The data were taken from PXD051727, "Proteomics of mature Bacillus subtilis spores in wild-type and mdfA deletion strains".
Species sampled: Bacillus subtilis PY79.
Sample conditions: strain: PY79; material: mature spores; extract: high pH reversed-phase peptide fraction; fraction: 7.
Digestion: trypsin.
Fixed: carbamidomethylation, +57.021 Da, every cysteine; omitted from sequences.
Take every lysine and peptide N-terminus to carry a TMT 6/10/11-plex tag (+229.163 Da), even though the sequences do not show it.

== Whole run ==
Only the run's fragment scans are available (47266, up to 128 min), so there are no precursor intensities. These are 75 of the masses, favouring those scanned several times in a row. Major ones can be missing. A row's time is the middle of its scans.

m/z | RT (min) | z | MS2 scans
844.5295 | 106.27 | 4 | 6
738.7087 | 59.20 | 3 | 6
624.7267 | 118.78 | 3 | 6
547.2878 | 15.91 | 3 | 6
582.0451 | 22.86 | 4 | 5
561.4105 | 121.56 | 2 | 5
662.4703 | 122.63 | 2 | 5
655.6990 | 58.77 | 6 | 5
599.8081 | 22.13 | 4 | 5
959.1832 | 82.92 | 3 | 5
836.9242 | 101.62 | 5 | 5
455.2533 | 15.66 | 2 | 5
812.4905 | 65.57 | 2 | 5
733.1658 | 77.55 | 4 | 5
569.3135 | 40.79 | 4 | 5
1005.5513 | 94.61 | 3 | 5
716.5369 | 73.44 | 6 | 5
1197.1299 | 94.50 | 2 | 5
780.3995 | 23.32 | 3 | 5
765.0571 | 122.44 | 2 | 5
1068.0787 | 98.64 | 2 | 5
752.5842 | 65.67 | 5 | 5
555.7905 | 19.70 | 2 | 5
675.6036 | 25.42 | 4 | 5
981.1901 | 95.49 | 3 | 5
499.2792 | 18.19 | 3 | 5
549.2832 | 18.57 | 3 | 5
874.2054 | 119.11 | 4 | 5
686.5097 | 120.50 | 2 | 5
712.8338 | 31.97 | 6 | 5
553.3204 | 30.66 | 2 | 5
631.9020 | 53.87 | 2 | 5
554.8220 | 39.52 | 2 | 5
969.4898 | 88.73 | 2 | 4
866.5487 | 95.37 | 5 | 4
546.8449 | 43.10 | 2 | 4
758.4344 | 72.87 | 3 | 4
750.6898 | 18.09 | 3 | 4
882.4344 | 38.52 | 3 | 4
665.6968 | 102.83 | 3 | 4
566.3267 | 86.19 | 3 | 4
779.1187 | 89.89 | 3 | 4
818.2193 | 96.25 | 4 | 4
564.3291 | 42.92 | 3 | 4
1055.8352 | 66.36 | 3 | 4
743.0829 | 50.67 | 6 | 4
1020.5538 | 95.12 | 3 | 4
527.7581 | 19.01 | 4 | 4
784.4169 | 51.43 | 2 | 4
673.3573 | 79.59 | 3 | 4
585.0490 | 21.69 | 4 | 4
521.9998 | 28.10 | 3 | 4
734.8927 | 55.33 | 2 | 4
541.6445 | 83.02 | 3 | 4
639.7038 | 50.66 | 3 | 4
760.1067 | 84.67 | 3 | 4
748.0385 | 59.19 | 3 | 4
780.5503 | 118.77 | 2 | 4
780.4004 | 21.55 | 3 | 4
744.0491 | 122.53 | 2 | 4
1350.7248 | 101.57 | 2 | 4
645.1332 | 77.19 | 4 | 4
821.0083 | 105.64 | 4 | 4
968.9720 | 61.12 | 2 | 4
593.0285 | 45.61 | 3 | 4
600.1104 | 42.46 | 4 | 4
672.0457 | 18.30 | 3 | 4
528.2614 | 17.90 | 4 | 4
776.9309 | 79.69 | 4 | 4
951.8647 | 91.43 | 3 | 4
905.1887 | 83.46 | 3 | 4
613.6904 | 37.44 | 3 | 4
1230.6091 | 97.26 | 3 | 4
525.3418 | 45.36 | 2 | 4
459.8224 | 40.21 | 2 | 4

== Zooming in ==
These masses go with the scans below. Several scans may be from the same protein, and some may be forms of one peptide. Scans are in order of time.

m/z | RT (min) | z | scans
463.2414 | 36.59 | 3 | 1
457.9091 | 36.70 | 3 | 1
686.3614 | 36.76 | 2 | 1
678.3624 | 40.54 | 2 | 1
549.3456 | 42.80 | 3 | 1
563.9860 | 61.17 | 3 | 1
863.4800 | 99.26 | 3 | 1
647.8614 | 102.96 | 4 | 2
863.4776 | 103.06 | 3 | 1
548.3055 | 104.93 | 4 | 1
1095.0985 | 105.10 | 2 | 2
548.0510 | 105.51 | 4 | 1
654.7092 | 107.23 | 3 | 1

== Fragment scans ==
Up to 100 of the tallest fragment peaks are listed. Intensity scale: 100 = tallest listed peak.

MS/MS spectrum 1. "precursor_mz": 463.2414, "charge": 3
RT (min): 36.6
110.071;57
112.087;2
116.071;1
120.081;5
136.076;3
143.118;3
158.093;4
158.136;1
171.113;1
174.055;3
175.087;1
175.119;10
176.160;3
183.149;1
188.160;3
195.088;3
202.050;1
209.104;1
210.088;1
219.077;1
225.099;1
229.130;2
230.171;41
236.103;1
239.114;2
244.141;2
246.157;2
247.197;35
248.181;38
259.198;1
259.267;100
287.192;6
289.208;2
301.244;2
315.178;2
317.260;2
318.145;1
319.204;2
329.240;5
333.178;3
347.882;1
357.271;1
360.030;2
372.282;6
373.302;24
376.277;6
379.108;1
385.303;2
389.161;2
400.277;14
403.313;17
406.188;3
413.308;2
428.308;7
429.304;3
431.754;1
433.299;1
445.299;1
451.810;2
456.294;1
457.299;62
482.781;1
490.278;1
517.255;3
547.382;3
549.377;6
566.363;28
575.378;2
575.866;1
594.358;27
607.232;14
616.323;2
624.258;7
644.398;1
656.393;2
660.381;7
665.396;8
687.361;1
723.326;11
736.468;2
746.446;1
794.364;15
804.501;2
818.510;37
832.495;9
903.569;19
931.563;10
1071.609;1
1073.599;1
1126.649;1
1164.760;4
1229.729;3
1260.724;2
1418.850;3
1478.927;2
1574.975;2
Annotation:
| m/z | ion |
|---|---|
| 110.071 | immonium H |
| 112.087 | immonium R-NH3 |
| 158.093 | y1-NH3 |
| 175.119 | y1 |
| 229.130 | y2-NH3 |
| 230.171 | intact tag |
| 246.157 | y2 |
| 259.198 | a1 |
| 287.192 | b1 |
| 372.282 | a2 |
| 389.161 | y3-NH3 |
| 400.277 | b2 |
| 406.188 | y3 |
| 429.304 | a3 |
| 457.299 | b3 |
| 566.363 | a4 |
| 594.358 | b4 |
| 607.232 | y4-NH3 |
| 624.258 | y4 |
| 665.396 | b5 |
| 723.326 | y5 |
| 794.364 | y6 |
Potential peptides:
#1 GLGHAVW[Dioxidation]CAR - 0.90
From: UTP--glucose-1-phosphate uridylyltransferase (gtaB, Q05852)

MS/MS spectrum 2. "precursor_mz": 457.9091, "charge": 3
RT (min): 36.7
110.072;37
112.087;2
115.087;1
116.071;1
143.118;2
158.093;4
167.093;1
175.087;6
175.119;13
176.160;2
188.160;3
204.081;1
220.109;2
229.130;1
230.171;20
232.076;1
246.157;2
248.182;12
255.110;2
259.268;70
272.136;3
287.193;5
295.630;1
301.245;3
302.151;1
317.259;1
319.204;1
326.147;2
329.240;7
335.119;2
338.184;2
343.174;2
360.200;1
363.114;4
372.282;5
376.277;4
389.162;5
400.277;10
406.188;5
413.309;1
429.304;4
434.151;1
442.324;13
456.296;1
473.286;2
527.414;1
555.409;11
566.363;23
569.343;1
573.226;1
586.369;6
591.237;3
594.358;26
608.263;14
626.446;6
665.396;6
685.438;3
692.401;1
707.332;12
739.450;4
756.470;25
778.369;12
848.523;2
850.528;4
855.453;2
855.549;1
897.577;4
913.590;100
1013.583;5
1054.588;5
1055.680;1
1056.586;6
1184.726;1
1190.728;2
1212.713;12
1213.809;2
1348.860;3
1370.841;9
Compared with scan 1, this peptide measures about 16.00 Da lighter. Shared peaks include that scan's b1, b2, b4, b5, y1, y2 and y3. Moved by the same mass: that scan's y4 to 608.263, y5 to 707.332, y6 to 778.369.
Annotation:
| m/z | ion |
|---|---|
| 110.072 | immonium H |
| 112.087 | immonium R-NH3 |
| 158.093 | y1-NH3 |
| 175.119 | y1 |
| 229.130 | y2-NH3 |
| 230.171 | intact tag |
| 246.157 | y2 |
| 287.193 | b1 |
| 372.282 | a2 |
| 389.162 | y3-NH3 |
| 400.277 | b2 |
| 406.188 | y3 |
| 429.304 | a3 |
| 434.151 | int W[Oxidation]CA |
| 566.363 | a4 |
| 591.237 | y4-NH3 |
| 594.358 | b4 |
| 608.263 | y4 |
| 665.396 | b5 |
| 707.332 | y5 |
| 778.369 | y6 |
Potential peptides:
#1 GLGHAVW[Oxidation]CAR - 0.90
From: UTP--glucose-1-phosphate uridylyltransferase (gtaB, Q05852)

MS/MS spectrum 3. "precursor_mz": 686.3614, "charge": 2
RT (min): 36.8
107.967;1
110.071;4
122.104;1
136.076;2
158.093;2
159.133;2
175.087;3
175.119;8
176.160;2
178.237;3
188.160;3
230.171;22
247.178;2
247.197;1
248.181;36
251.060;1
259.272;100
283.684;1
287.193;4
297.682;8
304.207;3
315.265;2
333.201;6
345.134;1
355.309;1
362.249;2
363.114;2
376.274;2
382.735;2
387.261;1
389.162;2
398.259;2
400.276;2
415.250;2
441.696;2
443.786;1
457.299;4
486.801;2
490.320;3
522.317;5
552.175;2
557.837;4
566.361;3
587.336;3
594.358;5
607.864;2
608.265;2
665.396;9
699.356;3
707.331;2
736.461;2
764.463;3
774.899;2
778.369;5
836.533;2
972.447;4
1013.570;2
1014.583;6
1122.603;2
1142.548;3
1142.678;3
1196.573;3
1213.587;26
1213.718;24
Same neutral mass as scan 2, at another charge and at about the same time. Recurring here: that scan's b1, b2, b4, b5, y1, y4, y5 and y6.
Annotation:
| m/z | ion |
|---|---|
| 110.071 | immonium H |
| 158.093 | y1-NH3 |
| 175.119 | y1 |
| 230.171 | intact tag |
| 287.193 | b1 |
| 333.201 | b5++ |
| 382.735 | b6++ |
| 389.162 | y3-NH3 |
| 400.276 | b2 |
| 457.299 | b3 |
| 566.361 | a4 |
| 594.358 | b4 |
| 608.265 | y4 |
| 665.396 | b5 |
| 707.331 | y5 |
| 764.463 | b6 |
| 778.369 | y6 |
| 972.447 | y8 |
Potential peptides:
#1 GLGHAVW[Oxidation]CAR - 0.75
From: UTP--glucose-1-phosphate uridylyltransferase (gtaB, Q05852), if the peptide is right

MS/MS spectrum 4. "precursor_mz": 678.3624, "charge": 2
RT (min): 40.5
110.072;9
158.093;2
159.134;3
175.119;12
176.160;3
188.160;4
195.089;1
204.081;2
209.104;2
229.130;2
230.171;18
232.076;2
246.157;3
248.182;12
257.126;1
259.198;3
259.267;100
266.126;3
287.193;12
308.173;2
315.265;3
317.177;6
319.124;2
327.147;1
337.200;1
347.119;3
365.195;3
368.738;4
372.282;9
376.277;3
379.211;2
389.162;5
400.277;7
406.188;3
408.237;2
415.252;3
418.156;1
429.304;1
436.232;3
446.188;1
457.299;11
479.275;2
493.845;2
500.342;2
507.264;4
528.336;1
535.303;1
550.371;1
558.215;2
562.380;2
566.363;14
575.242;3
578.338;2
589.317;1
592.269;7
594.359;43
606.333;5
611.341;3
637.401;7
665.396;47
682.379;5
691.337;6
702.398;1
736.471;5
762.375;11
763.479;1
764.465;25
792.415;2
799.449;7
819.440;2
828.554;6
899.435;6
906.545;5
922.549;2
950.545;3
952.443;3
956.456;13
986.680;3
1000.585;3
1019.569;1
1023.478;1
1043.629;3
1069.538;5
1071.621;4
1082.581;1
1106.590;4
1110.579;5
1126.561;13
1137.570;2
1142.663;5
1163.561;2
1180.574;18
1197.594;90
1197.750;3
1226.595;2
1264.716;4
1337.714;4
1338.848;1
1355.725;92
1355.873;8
Against scan 2, this peptide measures about 16.00 Da lighter. Recurring here: that scan's b1, b2, b4, b5, y1, y2 and y3. Moved by the same mass: that scan's y4 to 592.269, y5 to 691.337, y6 to 762.375.
Annotation:
| m/z | ion |
|---|---|
| 110.072 | immonium H |
| 158.093 | y1-NH3 |
| 175.119 | y1 |
| 229.130 | y2-NH3 |
| 230.171 | intact tag |
| 246.157 | y2 |
| 259.198 | a1 |
| 266.126 | int GHA |
| 287.193 | b1 |
| 308.173 | int LGH |
| 365.195 | int GHAV |
| 372.282 | a2 |
| 379.211 | int LGHA |
| 389.162 | y3-NH3 |
| 400.277 | b2 |
| 406.188 | y3 |
| 418.156 | int WCA |
| 429.304 | a3 |
| 446.188 | int VWC |
| 457.299 | b3 |
| 566.363 | a4 |
| 575.242 | y4-NH3 |
| 592.269 | y4 |
| 594.359 | b4 |
| 637.401 | a5 |
| 665.396 | b5 |
| 691.337 | y5 |
| 736.471 | a6 |
| 762.375 | y6 |
| 764.465 | b6 |
| 899.435 | y7 |
| 922.549 | a7 |
| 950.545 | b7 |
| 956.456 | y8 |
| 1069.538 | y9 |
| 1082.581 | a8 |
| 1110.579 | b8 |
| 1355.725 | precursor |
Potential peptides:
#1 GLGHAVWCAR - 0.99
From: UTP--glucose-1-phosphate uridylyltransferase (gtaB, Q05852)

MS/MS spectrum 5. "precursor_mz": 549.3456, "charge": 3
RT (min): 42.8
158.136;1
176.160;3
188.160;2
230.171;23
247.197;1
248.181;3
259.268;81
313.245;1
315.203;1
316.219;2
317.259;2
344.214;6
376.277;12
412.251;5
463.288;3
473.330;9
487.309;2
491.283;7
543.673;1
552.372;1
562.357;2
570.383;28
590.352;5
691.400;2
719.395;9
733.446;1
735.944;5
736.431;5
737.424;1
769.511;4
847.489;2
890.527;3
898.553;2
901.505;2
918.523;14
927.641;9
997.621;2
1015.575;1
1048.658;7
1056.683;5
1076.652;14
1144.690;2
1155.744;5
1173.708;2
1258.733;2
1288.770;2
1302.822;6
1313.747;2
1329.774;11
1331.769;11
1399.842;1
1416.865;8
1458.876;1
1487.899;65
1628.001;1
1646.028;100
Annotation:
| m/z | ion |
|---|---|
| 230.171 | intact tag |
| 316.219 | a1 |
| 344.214 | b1 |
| 376.277 | y1 |
| 463.288 | a2 |
| 473.330 | y2 |
| 491.283 | b2 |
| 543.673 | precursor-NH3+++ |
| 552.372 | y3-H2O |
| 562.357 | a3 |
| 570.383 | y3 |
| 590.352 | b3 |
| 691.400 | a4 |
| 719.395 | b4 |
| 733.446 | int FVEK |
| 927.641 | y4 |
| 1048.658 | a5 |
| 1056.683 | y5 |
| 1076.652 | b5 |
| 1155.744 | y6 |
| 1173.708 | b6 |
| 1302.822 | y7 |
| 1646.028 | precursor |
Potential peptides:
#1 NFVEKPPK - 0.99
From: UTP--glucose-1-phosphate uridylyltransferase (gtaB, Q05852)

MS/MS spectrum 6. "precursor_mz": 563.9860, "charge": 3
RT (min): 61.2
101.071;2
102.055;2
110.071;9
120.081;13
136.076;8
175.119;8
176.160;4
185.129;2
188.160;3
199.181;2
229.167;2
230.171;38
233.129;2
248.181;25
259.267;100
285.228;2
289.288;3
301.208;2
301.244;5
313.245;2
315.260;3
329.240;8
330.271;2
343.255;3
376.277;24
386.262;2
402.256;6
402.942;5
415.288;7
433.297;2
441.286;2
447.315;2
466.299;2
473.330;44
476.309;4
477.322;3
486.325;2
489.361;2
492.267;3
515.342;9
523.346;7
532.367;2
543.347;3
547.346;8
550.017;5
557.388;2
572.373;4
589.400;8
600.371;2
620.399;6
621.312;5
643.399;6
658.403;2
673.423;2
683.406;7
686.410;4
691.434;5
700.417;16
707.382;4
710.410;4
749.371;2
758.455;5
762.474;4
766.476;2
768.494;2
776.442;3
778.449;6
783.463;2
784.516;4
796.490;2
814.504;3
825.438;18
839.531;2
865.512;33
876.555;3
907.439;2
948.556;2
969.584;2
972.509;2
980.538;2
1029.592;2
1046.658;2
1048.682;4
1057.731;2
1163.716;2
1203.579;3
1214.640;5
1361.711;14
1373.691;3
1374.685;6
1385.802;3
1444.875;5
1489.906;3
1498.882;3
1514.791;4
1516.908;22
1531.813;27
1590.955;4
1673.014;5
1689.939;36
Annotation:
| m/z | ion |
|---|---|
| 102.055 | immonium E |
| 120.081 | immonium F |
| 136.076 | immonium Y |
| 175.119 | y1 |
| 230.171 | intact tag |
| 301.244 | a1 |
| 329.240 | b1 |
| 476.309 | b2 |
| 547.346 | b3 |
| 572.373 | y3-NH3 |
| 589.400 | y3 |
| 710.410 | b4 |
| 825.438 | b5 |
| 865.512 | y5 |
| 972.509 | b6 |
| 980.538 | y6 |
| 1214.640 | y8 |
| 1361.711 | y9 |
| 1689.939 | precursor |
Potential peptides:
#1 VFAYDFEGKR - 0.99
From: UTP--glucose-1-phosphate uridylyltransferase (gtaB, Q05852)

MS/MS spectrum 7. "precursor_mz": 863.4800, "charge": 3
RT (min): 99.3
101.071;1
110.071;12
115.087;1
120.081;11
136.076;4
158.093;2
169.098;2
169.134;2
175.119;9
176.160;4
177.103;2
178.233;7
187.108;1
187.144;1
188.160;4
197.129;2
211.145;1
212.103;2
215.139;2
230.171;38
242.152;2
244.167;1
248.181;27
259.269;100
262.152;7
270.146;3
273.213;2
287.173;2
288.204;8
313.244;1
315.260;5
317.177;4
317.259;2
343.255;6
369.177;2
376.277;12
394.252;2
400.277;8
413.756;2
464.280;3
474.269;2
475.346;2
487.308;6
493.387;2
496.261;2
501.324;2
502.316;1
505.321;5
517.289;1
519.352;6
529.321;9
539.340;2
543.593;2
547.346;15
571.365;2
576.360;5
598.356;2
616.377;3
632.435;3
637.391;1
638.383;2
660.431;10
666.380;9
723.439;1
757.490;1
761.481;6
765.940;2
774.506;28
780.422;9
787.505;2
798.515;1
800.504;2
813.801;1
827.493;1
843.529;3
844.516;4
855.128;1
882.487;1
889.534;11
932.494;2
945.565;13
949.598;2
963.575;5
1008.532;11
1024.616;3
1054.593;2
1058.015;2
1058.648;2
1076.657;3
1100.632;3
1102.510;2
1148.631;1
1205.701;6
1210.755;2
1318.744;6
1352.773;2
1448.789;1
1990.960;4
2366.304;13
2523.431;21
Annotation:
| m/z | ion |
|---|---|
| 101.071 | immonium Q |
| 120.081 | immonium F |
| 158.093 | y1-NH3 |
| 175.119 | y1 |
| 230.171 | intact tag |
| 288.204 | y2 |
| 315.260 | a1 |
| 343.255 | b1 |
| 400.277 | b2 |
| 519.352 | a3 |
| 547.346 | b3 |
| 632.435 | a4 |
| 660.431 | b4 |
| 761.481 | b5 |
| 774.506 | y4 |
| 844.516 | b6-H2O |
| 889.534 | y5 |
| 945.565 | b7-H2O |
| 963.575 | b7 |
| 1058.648 | b8-H2O |
| 1076.657 | b8 |
| 1100.632 | y7-CH4SO |
| 1205.701 | b9 |
| 1318.744 | y9-CH4SO |
| 1352.773 | b10 |
Potential peptides:
#1 LGFITTTLEFAM[Oxidation]QDKELR at M+1 - 0.98
From: UTP--glucose-1-phosphate uridylyltransferase (gtaB, Q05852)

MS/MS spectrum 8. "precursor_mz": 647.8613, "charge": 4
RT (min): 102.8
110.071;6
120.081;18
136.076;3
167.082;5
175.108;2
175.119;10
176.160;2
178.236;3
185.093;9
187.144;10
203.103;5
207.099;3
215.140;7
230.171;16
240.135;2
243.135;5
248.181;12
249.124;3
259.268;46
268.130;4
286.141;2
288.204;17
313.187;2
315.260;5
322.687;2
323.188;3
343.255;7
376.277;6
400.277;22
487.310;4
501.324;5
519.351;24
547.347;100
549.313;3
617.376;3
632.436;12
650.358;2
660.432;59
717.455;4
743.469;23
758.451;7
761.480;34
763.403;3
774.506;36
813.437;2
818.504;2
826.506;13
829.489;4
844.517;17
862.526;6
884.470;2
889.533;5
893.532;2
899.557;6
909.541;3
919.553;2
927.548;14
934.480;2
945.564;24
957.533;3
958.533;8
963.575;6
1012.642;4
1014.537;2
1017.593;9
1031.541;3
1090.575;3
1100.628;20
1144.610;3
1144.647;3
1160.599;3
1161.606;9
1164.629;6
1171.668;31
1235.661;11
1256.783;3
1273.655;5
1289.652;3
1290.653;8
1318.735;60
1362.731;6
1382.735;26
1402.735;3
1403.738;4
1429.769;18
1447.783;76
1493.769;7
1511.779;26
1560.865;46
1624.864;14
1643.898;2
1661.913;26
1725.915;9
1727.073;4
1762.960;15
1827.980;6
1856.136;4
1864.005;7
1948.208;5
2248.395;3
Annotation:
| m/z | ion |
|---|---|
| 120.081 | immonium F |
| 175.108 | int TT-CO |
| 175.119 | y1 |
| 185.093 | int TT-H2O |
| 187.144 | int IT-CO |
| 203.103 | int TT |
| 215.140 | int IT |
| 230.171 | intact tag |
| 243.135 | int LE |
| 288.204 | y2 |
| 315.260 | a1 |
| 343.255 | b1 |
| 400.277 | b2 |
| 487.310 | int KE |
| 519.351 | a3 |
| 547.347 | b3 |
| 632.436 | a4 |
| 660.432 | b4 |
| 743.469 | b5-H2O |
| 761.480 | b5 |
| 774.506 | y4 |
| 844.517 | b6-H2O |
| 862.526 | b6 |
| 889.533 | y5 |
| 945.564 | b7-H2O |
| 963.575 | b7 |
| 1017.593 | y6 |
| 1100.628 | y7-CH4SO |
| 1164.629 | y7 |
| 1171.668 | y8-CH4SO |
| 1235.661 | y8 |
| 1318.735 | y9-CH4SO |
| 1382.735 | y9 |
| 1447.783 | y10-CH4SO |
| 1493.769 | y10-H2O |
| 1511.779 | y10 |
| 1560.865 | y11-CH4SO |
| 1624.864 | y11 |
| 1661.913 | y12-CH4SO |
| 1725.915 | y12 |
| 1762.960 | y13-CH4SO |
| 1864.005 | y14-CH4SO |
Potential peptides:
#1 LGFITTTLEFAM[Oxidation]QDKELR at M+1 - 0.99
From: UTP--glucose-1-phosphate uridylyltransferase (gtaB, Q05852)

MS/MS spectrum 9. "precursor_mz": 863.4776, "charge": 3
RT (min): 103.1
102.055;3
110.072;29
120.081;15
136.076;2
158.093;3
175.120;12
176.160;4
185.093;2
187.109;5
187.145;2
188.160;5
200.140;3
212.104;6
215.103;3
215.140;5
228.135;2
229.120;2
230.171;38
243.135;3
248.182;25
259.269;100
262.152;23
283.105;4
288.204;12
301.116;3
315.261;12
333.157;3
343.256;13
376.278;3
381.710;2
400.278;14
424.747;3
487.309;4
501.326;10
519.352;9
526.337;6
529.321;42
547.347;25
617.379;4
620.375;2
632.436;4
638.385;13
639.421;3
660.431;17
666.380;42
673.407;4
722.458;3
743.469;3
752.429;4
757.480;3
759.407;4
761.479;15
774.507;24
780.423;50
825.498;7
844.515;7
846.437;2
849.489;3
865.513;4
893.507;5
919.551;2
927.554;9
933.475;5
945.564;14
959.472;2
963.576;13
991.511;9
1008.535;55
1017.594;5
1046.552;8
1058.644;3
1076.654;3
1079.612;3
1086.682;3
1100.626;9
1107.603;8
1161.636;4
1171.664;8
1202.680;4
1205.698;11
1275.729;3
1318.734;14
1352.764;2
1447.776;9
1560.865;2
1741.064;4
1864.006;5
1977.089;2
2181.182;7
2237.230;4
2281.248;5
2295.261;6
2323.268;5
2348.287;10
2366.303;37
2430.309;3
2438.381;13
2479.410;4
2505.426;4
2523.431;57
Annotation:
| m/z | ion |
|---|---|
| 102.055 | immonium E |
| 120.081 | immonium F |
| 158.093 | y1-NH3 |
| 175.120 | y1 |
| 230.171 | intact tag |
| 288.204 | y2 |
| 315.261 | a1 |
| 343.256 | b1 |
| 400.278 | b2 |
| 519.352 | a3 |
| 547.347 | b3 |
| 632.436 | a4 |
| 660.431 | b4 |
| 743.469 | b5-H2O |
| 757.480 | y4-NH3 |
| 761.479 | b5 |
| 774.507 | y4 |
| 844.515 | b6-H2O |
| 945.564 | b7-H2O |
| 963.576 | b7 |
| 1017.594 | y6 |
| 1058.644 | b8-H2O |
| 1076.654 | b8 |
| 1100.626 | y7-CH4SO |
| 1171.664 | y8-CH4SO |
| 1205.698 | b9 |
| 1318.734 | y9-CH4SO |
| 1352.764 | b10 |
| 1447.776 | y10-CH4SO |
| 1560.865 | y11-CH4SO |
| 1864.006 | y14-CH4SO |
| 1977.089 | y15-CH4SO |
| 2181.182 | y17-CH4SO |
Potential peptides:
#1 LGFITTTLEFAM[Oxidation]QDKELR at M+1 - 0.99
From: UTP--glucose-1-phosphate uridylyltransferase (gtaB, Q05852)

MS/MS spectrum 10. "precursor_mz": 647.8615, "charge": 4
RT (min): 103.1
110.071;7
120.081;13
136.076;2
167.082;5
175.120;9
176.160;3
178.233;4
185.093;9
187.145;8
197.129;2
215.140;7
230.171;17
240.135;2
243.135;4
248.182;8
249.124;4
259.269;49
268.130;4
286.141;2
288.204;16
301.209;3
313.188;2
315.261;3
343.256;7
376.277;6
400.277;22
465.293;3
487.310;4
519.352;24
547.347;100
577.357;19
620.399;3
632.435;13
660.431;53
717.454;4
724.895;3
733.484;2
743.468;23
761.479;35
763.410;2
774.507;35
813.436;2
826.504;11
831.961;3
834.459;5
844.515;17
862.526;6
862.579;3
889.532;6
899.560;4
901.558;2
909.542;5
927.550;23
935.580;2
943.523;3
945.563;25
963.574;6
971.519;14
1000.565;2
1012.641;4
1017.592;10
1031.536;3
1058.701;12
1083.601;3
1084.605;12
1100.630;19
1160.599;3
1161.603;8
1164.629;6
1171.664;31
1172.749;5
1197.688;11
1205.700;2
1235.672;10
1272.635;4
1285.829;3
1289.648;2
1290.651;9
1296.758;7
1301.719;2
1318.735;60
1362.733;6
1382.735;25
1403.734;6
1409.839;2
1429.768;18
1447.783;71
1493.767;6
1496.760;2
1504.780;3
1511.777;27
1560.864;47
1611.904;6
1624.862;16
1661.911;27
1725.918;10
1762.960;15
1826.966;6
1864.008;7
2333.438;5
Annotation:
| m/z | ion |
|---|---|
| 120.081 | immonium F |
| 175.120 | y1 |
| 187.145 | int IT-CO |
| 197.129 | int IT-H2O |
| 215.140 | int IT |
| 230.171 | intact tag |
| 243.135 | int LE |
| 288.204 | y2 |
| 315.261 | a1 |
| 343.256 | b1 |
| 400.277 | b2 |
| 487.310 | int KE |
| 519.352 | a3 |
| 547.347 | b3 |
| 632.435 | a4 |
| 660.431 | b4 |
| 733.484 | a5 |
| 743.468 | b5-H2O |
| 761.479 | b5 |
| 774.507 | y4 |
| 844.515 | b6-H2O |
| 862.526 | b6 |
| 889.532 | y5 |
| 935.580 | a7 |
| 945.563 | b7-H2O |
| 963.574 | b7 |
| 1000.565 | y6-NH3 |
| 1017.592 | y6 |
| 1100.630 | y7-CH4SO |
| 1164.629 | y7 |
| 1171.664 | y8-CH4SO |
| 1205.700 | b9 |
| 1235.672 | y8 |
| 1318.735 | y9-CH4SO |
| 1382.735 | y9 |
| 1447.783 | y10-CH4SO |
| 1493.767 | y10-H2O |
| 1511.777 | y10 |
| 1560.864 | y11-CH4SO |
| 1624.862 | y11 |
| 1661.911 | y12-CH4SO |
| 1725.918 | y12 |
| 1762.960 | y13-CH4SO |
| 1826.966 | y13 |
| 1864.008 | y14-CH4SO |
Potential peptides:
#1 LGFITTTLEFAM[Oxidation]QDKELR at M+1 - 0.99
From: UTP--glucose-1-phosphate uridylyltransferase (gtaB, Q05852)

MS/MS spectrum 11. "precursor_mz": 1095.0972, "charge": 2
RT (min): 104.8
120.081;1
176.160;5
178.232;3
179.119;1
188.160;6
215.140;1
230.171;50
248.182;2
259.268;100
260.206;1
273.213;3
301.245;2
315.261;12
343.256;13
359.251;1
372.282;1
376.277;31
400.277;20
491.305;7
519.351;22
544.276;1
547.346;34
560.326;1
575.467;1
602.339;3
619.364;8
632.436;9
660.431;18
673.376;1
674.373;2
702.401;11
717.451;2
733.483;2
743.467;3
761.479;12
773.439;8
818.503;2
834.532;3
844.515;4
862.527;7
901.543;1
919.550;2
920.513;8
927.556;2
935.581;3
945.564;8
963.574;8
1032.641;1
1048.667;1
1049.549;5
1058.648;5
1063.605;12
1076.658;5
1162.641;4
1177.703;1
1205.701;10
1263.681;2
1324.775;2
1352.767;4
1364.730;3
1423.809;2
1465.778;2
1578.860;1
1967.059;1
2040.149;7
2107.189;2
Annotation:
| m/z | ion |
|---|---|
| 120.081 | immonium F |
| 215.140 | int IT |
| 230.171 | intact tag |
| 315.261 | a1 |
| 343.256 | b1 |
| 359.251 | y1-NH3 |
| 372.282 | a2 |
| 376.277 | y1 |
| 400.277 | b2 |
| 491.305 | y2 |
| 519.351 | a3 |
| 547.346 | b3 |
| 602.339 | y3-NH3 |
| 619.364 | y3 |
| 632.436 | a4 |
| 660.431 | b4 |
| 702.401 | y4-CH4SO |
| 733.483 | a5 |
| 743.467 | b5-H2O |
| 761.479 | b5 |
| 773.439 | y5-CH4SO |
| 834.532 | a6 |
| 844.515 | b6-H2O |
| 862.527 | b6 |
| 920.513 | y6-CH4SO |
| 935.581 | a7 |
| 945.564 | b7-H2O |
| 963.574 | b7 |
| 1048.667 | a8 |
| 1049.549 | y7-CH4SO |
| 1058.648 | b8-H2O |
| 1076.658 | b8 |
| 1162.641 | y8-CH4SO |
| 1177.703 | a9 |
| 1205.701 | b9 |
| 1263.681 | y9-CH4SO |
| 1324.775 | a10 |
| 1352.767 | b10 |
| 1364.730 | y10-CH4SO |
| 1423.809 | b11 |
| 1465.778 | y11-CH4SO |
| 1578.860 | y12-CH4SO |
Potential peptides:
#1 LGFITTTLEFAM[Oxidation]QDK - 0.99
From: UTP--glucose-1-phosphate uridylyltransferase (gtaB, Q05852)

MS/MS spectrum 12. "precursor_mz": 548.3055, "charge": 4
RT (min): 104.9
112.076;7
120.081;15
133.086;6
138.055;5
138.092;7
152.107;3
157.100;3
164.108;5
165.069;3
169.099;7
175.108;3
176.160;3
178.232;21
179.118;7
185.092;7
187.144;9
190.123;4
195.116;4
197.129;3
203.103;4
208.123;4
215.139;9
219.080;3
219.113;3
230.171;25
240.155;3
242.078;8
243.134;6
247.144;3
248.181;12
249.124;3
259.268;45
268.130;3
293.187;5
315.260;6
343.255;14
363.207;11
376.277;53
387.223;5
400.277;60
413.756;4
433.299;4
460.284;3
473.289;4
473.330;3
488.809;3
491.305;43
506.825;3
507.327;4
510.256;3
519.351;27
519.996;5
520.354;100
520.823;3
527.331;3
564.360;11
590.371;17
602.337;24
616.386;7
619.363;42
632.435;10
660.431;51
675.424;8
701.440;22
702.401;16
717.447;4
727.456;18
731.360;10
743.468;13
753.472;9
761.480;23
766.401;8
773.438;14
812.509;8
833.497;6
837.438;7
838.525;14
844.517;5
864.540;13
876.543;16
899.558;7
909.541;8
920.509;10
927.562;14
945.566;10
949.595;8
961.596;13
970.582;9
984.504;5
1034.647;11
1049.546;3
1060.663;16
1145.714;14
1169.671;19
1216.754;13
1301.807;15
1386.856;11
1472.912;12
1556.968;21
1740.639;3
Annotation:
| m/z | ion |
|---|---|
| 120.081 | immonium F |
| 230.171 | intact tag |
| 315.260 | a1 |
| 343.255 | b1 |
| 376.277 | y1 |
| 400.277 | b2 |
| 491.305 | y2 |
| 519.351 | a3 |
| 520.354 | a3 isotope |
| 602.337 | y3-NH3 |
| 619.363 | y3 |
| 632.435 | a4 |
| 660.431 | b4 |
| 702.401 | y4-CH4SO |
| 743.468 | b5-H2O |
| 761.480 | b5 |
| 766.401 | y4 |
| 773.438 | y5-CH4SO |
| 837.438 | y5 |
| 844.517 | b6-H2O |
| 920.509 | y6-CH4SO |
| 945.566 | b7-H2O |
| 984.504 | y6 |
| 1049.546 | y7-CH4SO |
Potential peptides:
#1 LGFITTTLEFAM[Oxidation]QDK at M+1 - 0.99
From: UTP--glucose-1-phosphate uridylyltransferase (gtaB, Q05852)

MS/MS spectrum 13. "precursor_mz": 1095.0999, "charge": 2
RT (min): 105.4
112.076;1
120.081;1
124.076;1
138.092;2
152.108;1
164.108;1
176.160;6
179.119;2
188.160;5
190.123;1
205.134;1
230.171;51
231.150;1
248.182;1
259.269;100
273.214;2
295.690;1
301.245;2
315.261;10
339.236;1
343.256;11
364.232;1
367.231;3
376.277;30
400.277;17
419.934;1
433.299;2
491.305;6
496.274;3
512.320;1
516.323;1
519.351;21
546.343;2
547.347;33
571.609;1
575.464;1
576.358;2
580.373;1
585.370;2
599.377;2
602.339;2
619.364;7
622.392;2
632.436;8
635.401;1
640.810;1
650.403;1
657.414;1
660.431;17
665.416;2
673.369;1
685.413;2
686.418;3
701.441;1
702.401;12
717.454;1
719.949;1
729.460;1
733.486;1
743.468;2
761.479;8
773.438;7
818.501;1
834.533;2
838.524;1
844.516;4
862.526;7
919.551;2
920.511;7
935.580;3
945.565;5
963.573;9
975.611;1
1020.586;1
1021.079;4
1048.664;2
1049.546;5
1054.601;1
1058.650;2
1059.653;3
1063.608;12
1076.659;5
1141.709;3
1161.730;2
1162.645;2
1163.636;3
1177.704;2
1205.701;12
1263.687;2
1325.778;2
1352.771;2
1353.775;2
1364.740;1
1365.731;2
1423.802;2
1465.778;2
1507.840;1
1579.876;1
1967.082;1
Same precursor as scan 11. Shared peaks include that scan's b7, b8, b9, b10, b11, y1, y2 and y3.
Annotation:
| m/z | ion |
|---|---|
| 120.081 | immonium F |
| 230.171 | intact tag |
| 315.261 | a1 |
| 343.256 | b1 |
| 376.277 | y1 |
| 400.277 | b2 |
| 491.305 | y2 |
| 519.351 | a3 |
| 547.347 | b3 |
| 602.339 | y3-NH3 |
| 619.364 | y3 |
| 632.436 | a4 |
| 660.431 | b4 |
| 702.401 | y4-CH4SO |
| 733.486 | a5 |
| 743.468 | b5-H2O |
| 761.479 | b5 |
| 773.438 | y5-CH4SO |
| 834.533 | a6 |
| 844.516 | b6-H2O |
| 862.526 | b6 |
| 920.511 | y6-CH4SO |
| 935.580 | a7 |
| 945.565 | b7-H2O |
| 963.573 | b7 |
| 1048.664 | a8 |
| 1049.546 | y7-CH4SO |
| 1058.650 | b8-H2O |
| 1059.653 | b8-H2O isotope |
| 1076.659 | b8 |
| 1177.704 | a9 |
| 1205.701 | b9 |
| 1263.687 | y9-CH4SO |
| 1352.771 | b10 |
| 1353.775 | b10 isotope |
| 1364.740 | y10-CH4SO |
| 1423.802 | b11 |
| 1465.778 | y11-CH4SO |
Potential peptides:
#1 LGFITTTLEFAM[Oxidation]QDK - 0.99
From: UTP--glucose-1-phosphate uridylyltransferase (gtaB, Q05852)

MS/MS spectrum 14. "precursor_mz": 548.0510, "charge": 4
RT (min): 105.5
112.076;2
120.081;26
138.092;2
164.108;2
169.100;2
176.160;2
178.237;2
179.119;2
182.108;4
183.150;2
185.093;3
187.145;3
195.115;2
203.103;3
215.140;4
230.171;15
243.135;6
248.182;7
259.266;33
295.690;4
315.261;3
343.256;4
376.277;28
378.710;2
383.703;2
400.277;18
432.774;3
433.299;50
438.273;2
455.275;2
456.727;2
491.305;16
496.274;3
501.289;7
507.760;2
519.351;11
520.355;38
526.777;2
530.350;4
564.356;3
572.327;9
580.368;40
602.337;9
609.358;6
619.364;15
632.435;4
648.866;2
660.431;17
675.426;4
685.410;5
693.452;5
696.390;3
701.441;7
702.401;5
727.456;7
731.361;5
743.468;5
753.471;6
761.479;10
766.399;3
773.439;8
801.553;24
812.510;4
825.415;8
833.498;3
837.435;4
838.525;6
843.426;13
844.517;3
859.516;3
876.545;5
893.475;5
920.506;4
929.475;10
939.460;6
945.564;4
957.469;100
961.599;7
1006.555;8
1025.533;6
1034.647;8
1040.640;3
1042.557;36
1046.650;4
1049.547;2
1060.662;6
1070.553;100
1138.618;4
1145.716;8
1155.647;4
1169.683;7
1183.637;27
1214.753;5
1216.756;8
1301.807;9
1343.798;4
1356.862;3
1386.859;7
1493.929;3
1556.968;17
The same neutral mass as scan 11, in a different charge state. Shared peaks include that scan's b1, b2, b4, b5, y1, y2 and y3.
Annotation:
| m/z | ion |
|---|---|
| 120.081 | immonium F |
| 230.171 | intact tag |
| 315.261 | a1 |
| 343.256 | b1 |
| 376.277 | y1 |
| 383.703 | y4++ |
| 400.277 | b2 |
| 491.305 | y2 |
| 519.351 | a3 |
| 602.337 | y3-NH3 |
| 619.364 | y3 |
| 632.435 | a4 |
| 660.431 | b4 |
| 702.401 | y4-CH4SO |
| 743.468 | b5-H2O |
| 761.479 | b5 |
| 766.399 | y4 |
| 773.439 | y5-CH4SO |
| 837.435 | y5 |
| 844.517 | b6-H2O |
| 920.506 | y6-CH4SO |
| 945.564 | b7-H2O |
| 1049.547 | y7-CH4SO |
Potential peptides:
#1 LGFITTTLEFAM[Oxidation]QDK - 0.99
From: UTP--glucose-1-phosphate uridylyltransferase (gtaB, Q05852)
Another precursor seems to contribute: HELSM[Oxidation]NLLLEALFGK (4+, m/z 548.06): y2 433.299, b2 496.274, y3 580.368, b3 609.358, y4 693.452, b4 696.390, b5 843.426, b6 957.469, b7 1070.553, b8 1183.637

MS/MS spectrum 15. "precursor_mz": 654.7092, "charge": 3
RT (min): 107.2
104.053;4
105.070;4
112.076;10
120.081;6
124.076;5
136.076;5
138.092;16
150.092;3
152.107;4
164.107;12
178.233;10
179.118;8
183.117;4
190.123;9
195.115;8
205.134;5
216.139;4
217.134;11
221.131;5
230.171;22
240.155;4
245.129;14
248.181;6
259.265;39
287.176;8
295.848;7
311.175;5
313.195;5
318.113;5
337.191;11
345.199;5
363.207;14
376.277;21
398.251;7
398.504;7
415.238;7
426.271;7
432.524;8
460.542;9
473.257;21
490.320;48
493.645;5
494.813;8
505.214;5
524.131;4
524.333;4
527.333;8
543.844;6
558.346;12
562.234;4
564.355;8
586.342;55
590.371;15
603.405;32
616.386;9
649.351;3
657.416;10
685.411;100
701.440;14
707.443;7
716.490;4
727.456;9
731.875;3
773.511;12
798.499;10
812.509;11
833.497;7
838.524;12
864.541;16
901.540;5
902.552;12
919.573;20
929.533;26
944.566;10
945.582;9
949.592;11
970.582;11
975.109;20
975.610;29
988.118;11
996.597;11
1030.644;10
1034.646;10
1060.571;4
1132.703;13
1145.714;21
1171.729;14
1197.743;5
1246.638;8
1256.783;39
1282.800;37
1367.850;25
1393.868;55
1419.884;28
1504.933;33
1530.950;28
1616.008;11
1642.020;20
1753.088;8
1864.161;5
Annotation:
| m/z | ion |
|---|---|
| 104.053 | immonium M |
| 120.081 | immonium F |
| 230.171 | intact tag |
| 318.113 | int MEG |
| 345.199 | b1 |
| 376.277 | y1 |
| 473.257 | b2 |
| 490.320 | y2 |
| 505.214 | int PFME |
| 558.346 | a3 |
| 562.234 | int PFMEG |
| 586.342 | b3 |
| 603.405 | y3 |
| 657.416 | a4 |
| 685.411 | b4 |
| 716.490 | y4 |
| 773.511 | y5 |
| 901.540 | a6 |
| 902.552 | y6 |
| 929.533 | b6 |
| 1060.571 | b7 |
| 1246.638 | b9 |
Potential peptides:
#1 DQLVPFMEGLLNK - 0.99
From: UTP--glucose-1-phosphate uridylyltransferase (gtaB, Q05852)

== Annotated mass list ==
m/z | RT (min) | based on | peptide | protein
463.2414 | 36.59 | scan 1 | GLGHAVW[Dioxidation]CAR | gtaB
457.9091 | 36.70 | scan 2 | GLGHAVW[Oxidation]CAR | gtaB
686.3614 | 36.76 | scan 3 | GLGHAVW[Oxidation]CAR (uncertain) | gtaB, if the peptide is right
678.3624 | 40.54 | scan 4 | GLGHAVWCAR | gtaB
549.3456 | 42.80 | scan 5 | NFVEKPPK | gtaB
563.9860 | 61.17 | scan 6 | VFAYDFEGKR | gtaB
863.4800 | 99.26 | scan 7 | LGFITTTLEFAM[Oxidation]QDKELR at M+1 | gtaB
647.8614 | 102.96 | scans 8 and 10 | LGFITTTLEFAM[Oxidation]QDKELR at M+1 | gtaB
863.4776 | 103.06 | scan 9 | LGFITTTLEFAM[Oxidation]QDKELR at M+1 | gtaB
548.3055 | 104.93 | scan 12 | LGFITTTLEFAM[Oxidation]QDK at M+1 | gtaB
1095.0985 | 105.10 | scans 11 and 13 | LGFITTTLEFAM[Oxidation]QDK | gtaB
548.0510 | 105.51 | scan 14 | LGFITTTLEFAM[Oxidation]QDK | gtaB
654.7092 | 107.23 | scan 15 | DQLVPFMEGLLNK | gtaB

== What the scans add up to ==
- Scans 1, 2, 4, 5, 6, 7, 8, 9, 10, 11, 12, 13, 14 and 15: 6 peptides of UTP--glucose-1-phosphate uridylyltransferase (gtaB, Q05852). These scans cover residues 109-118, 187-194, 243-252 and 259-289 of its 292 residues. Scan 3 may belong here too.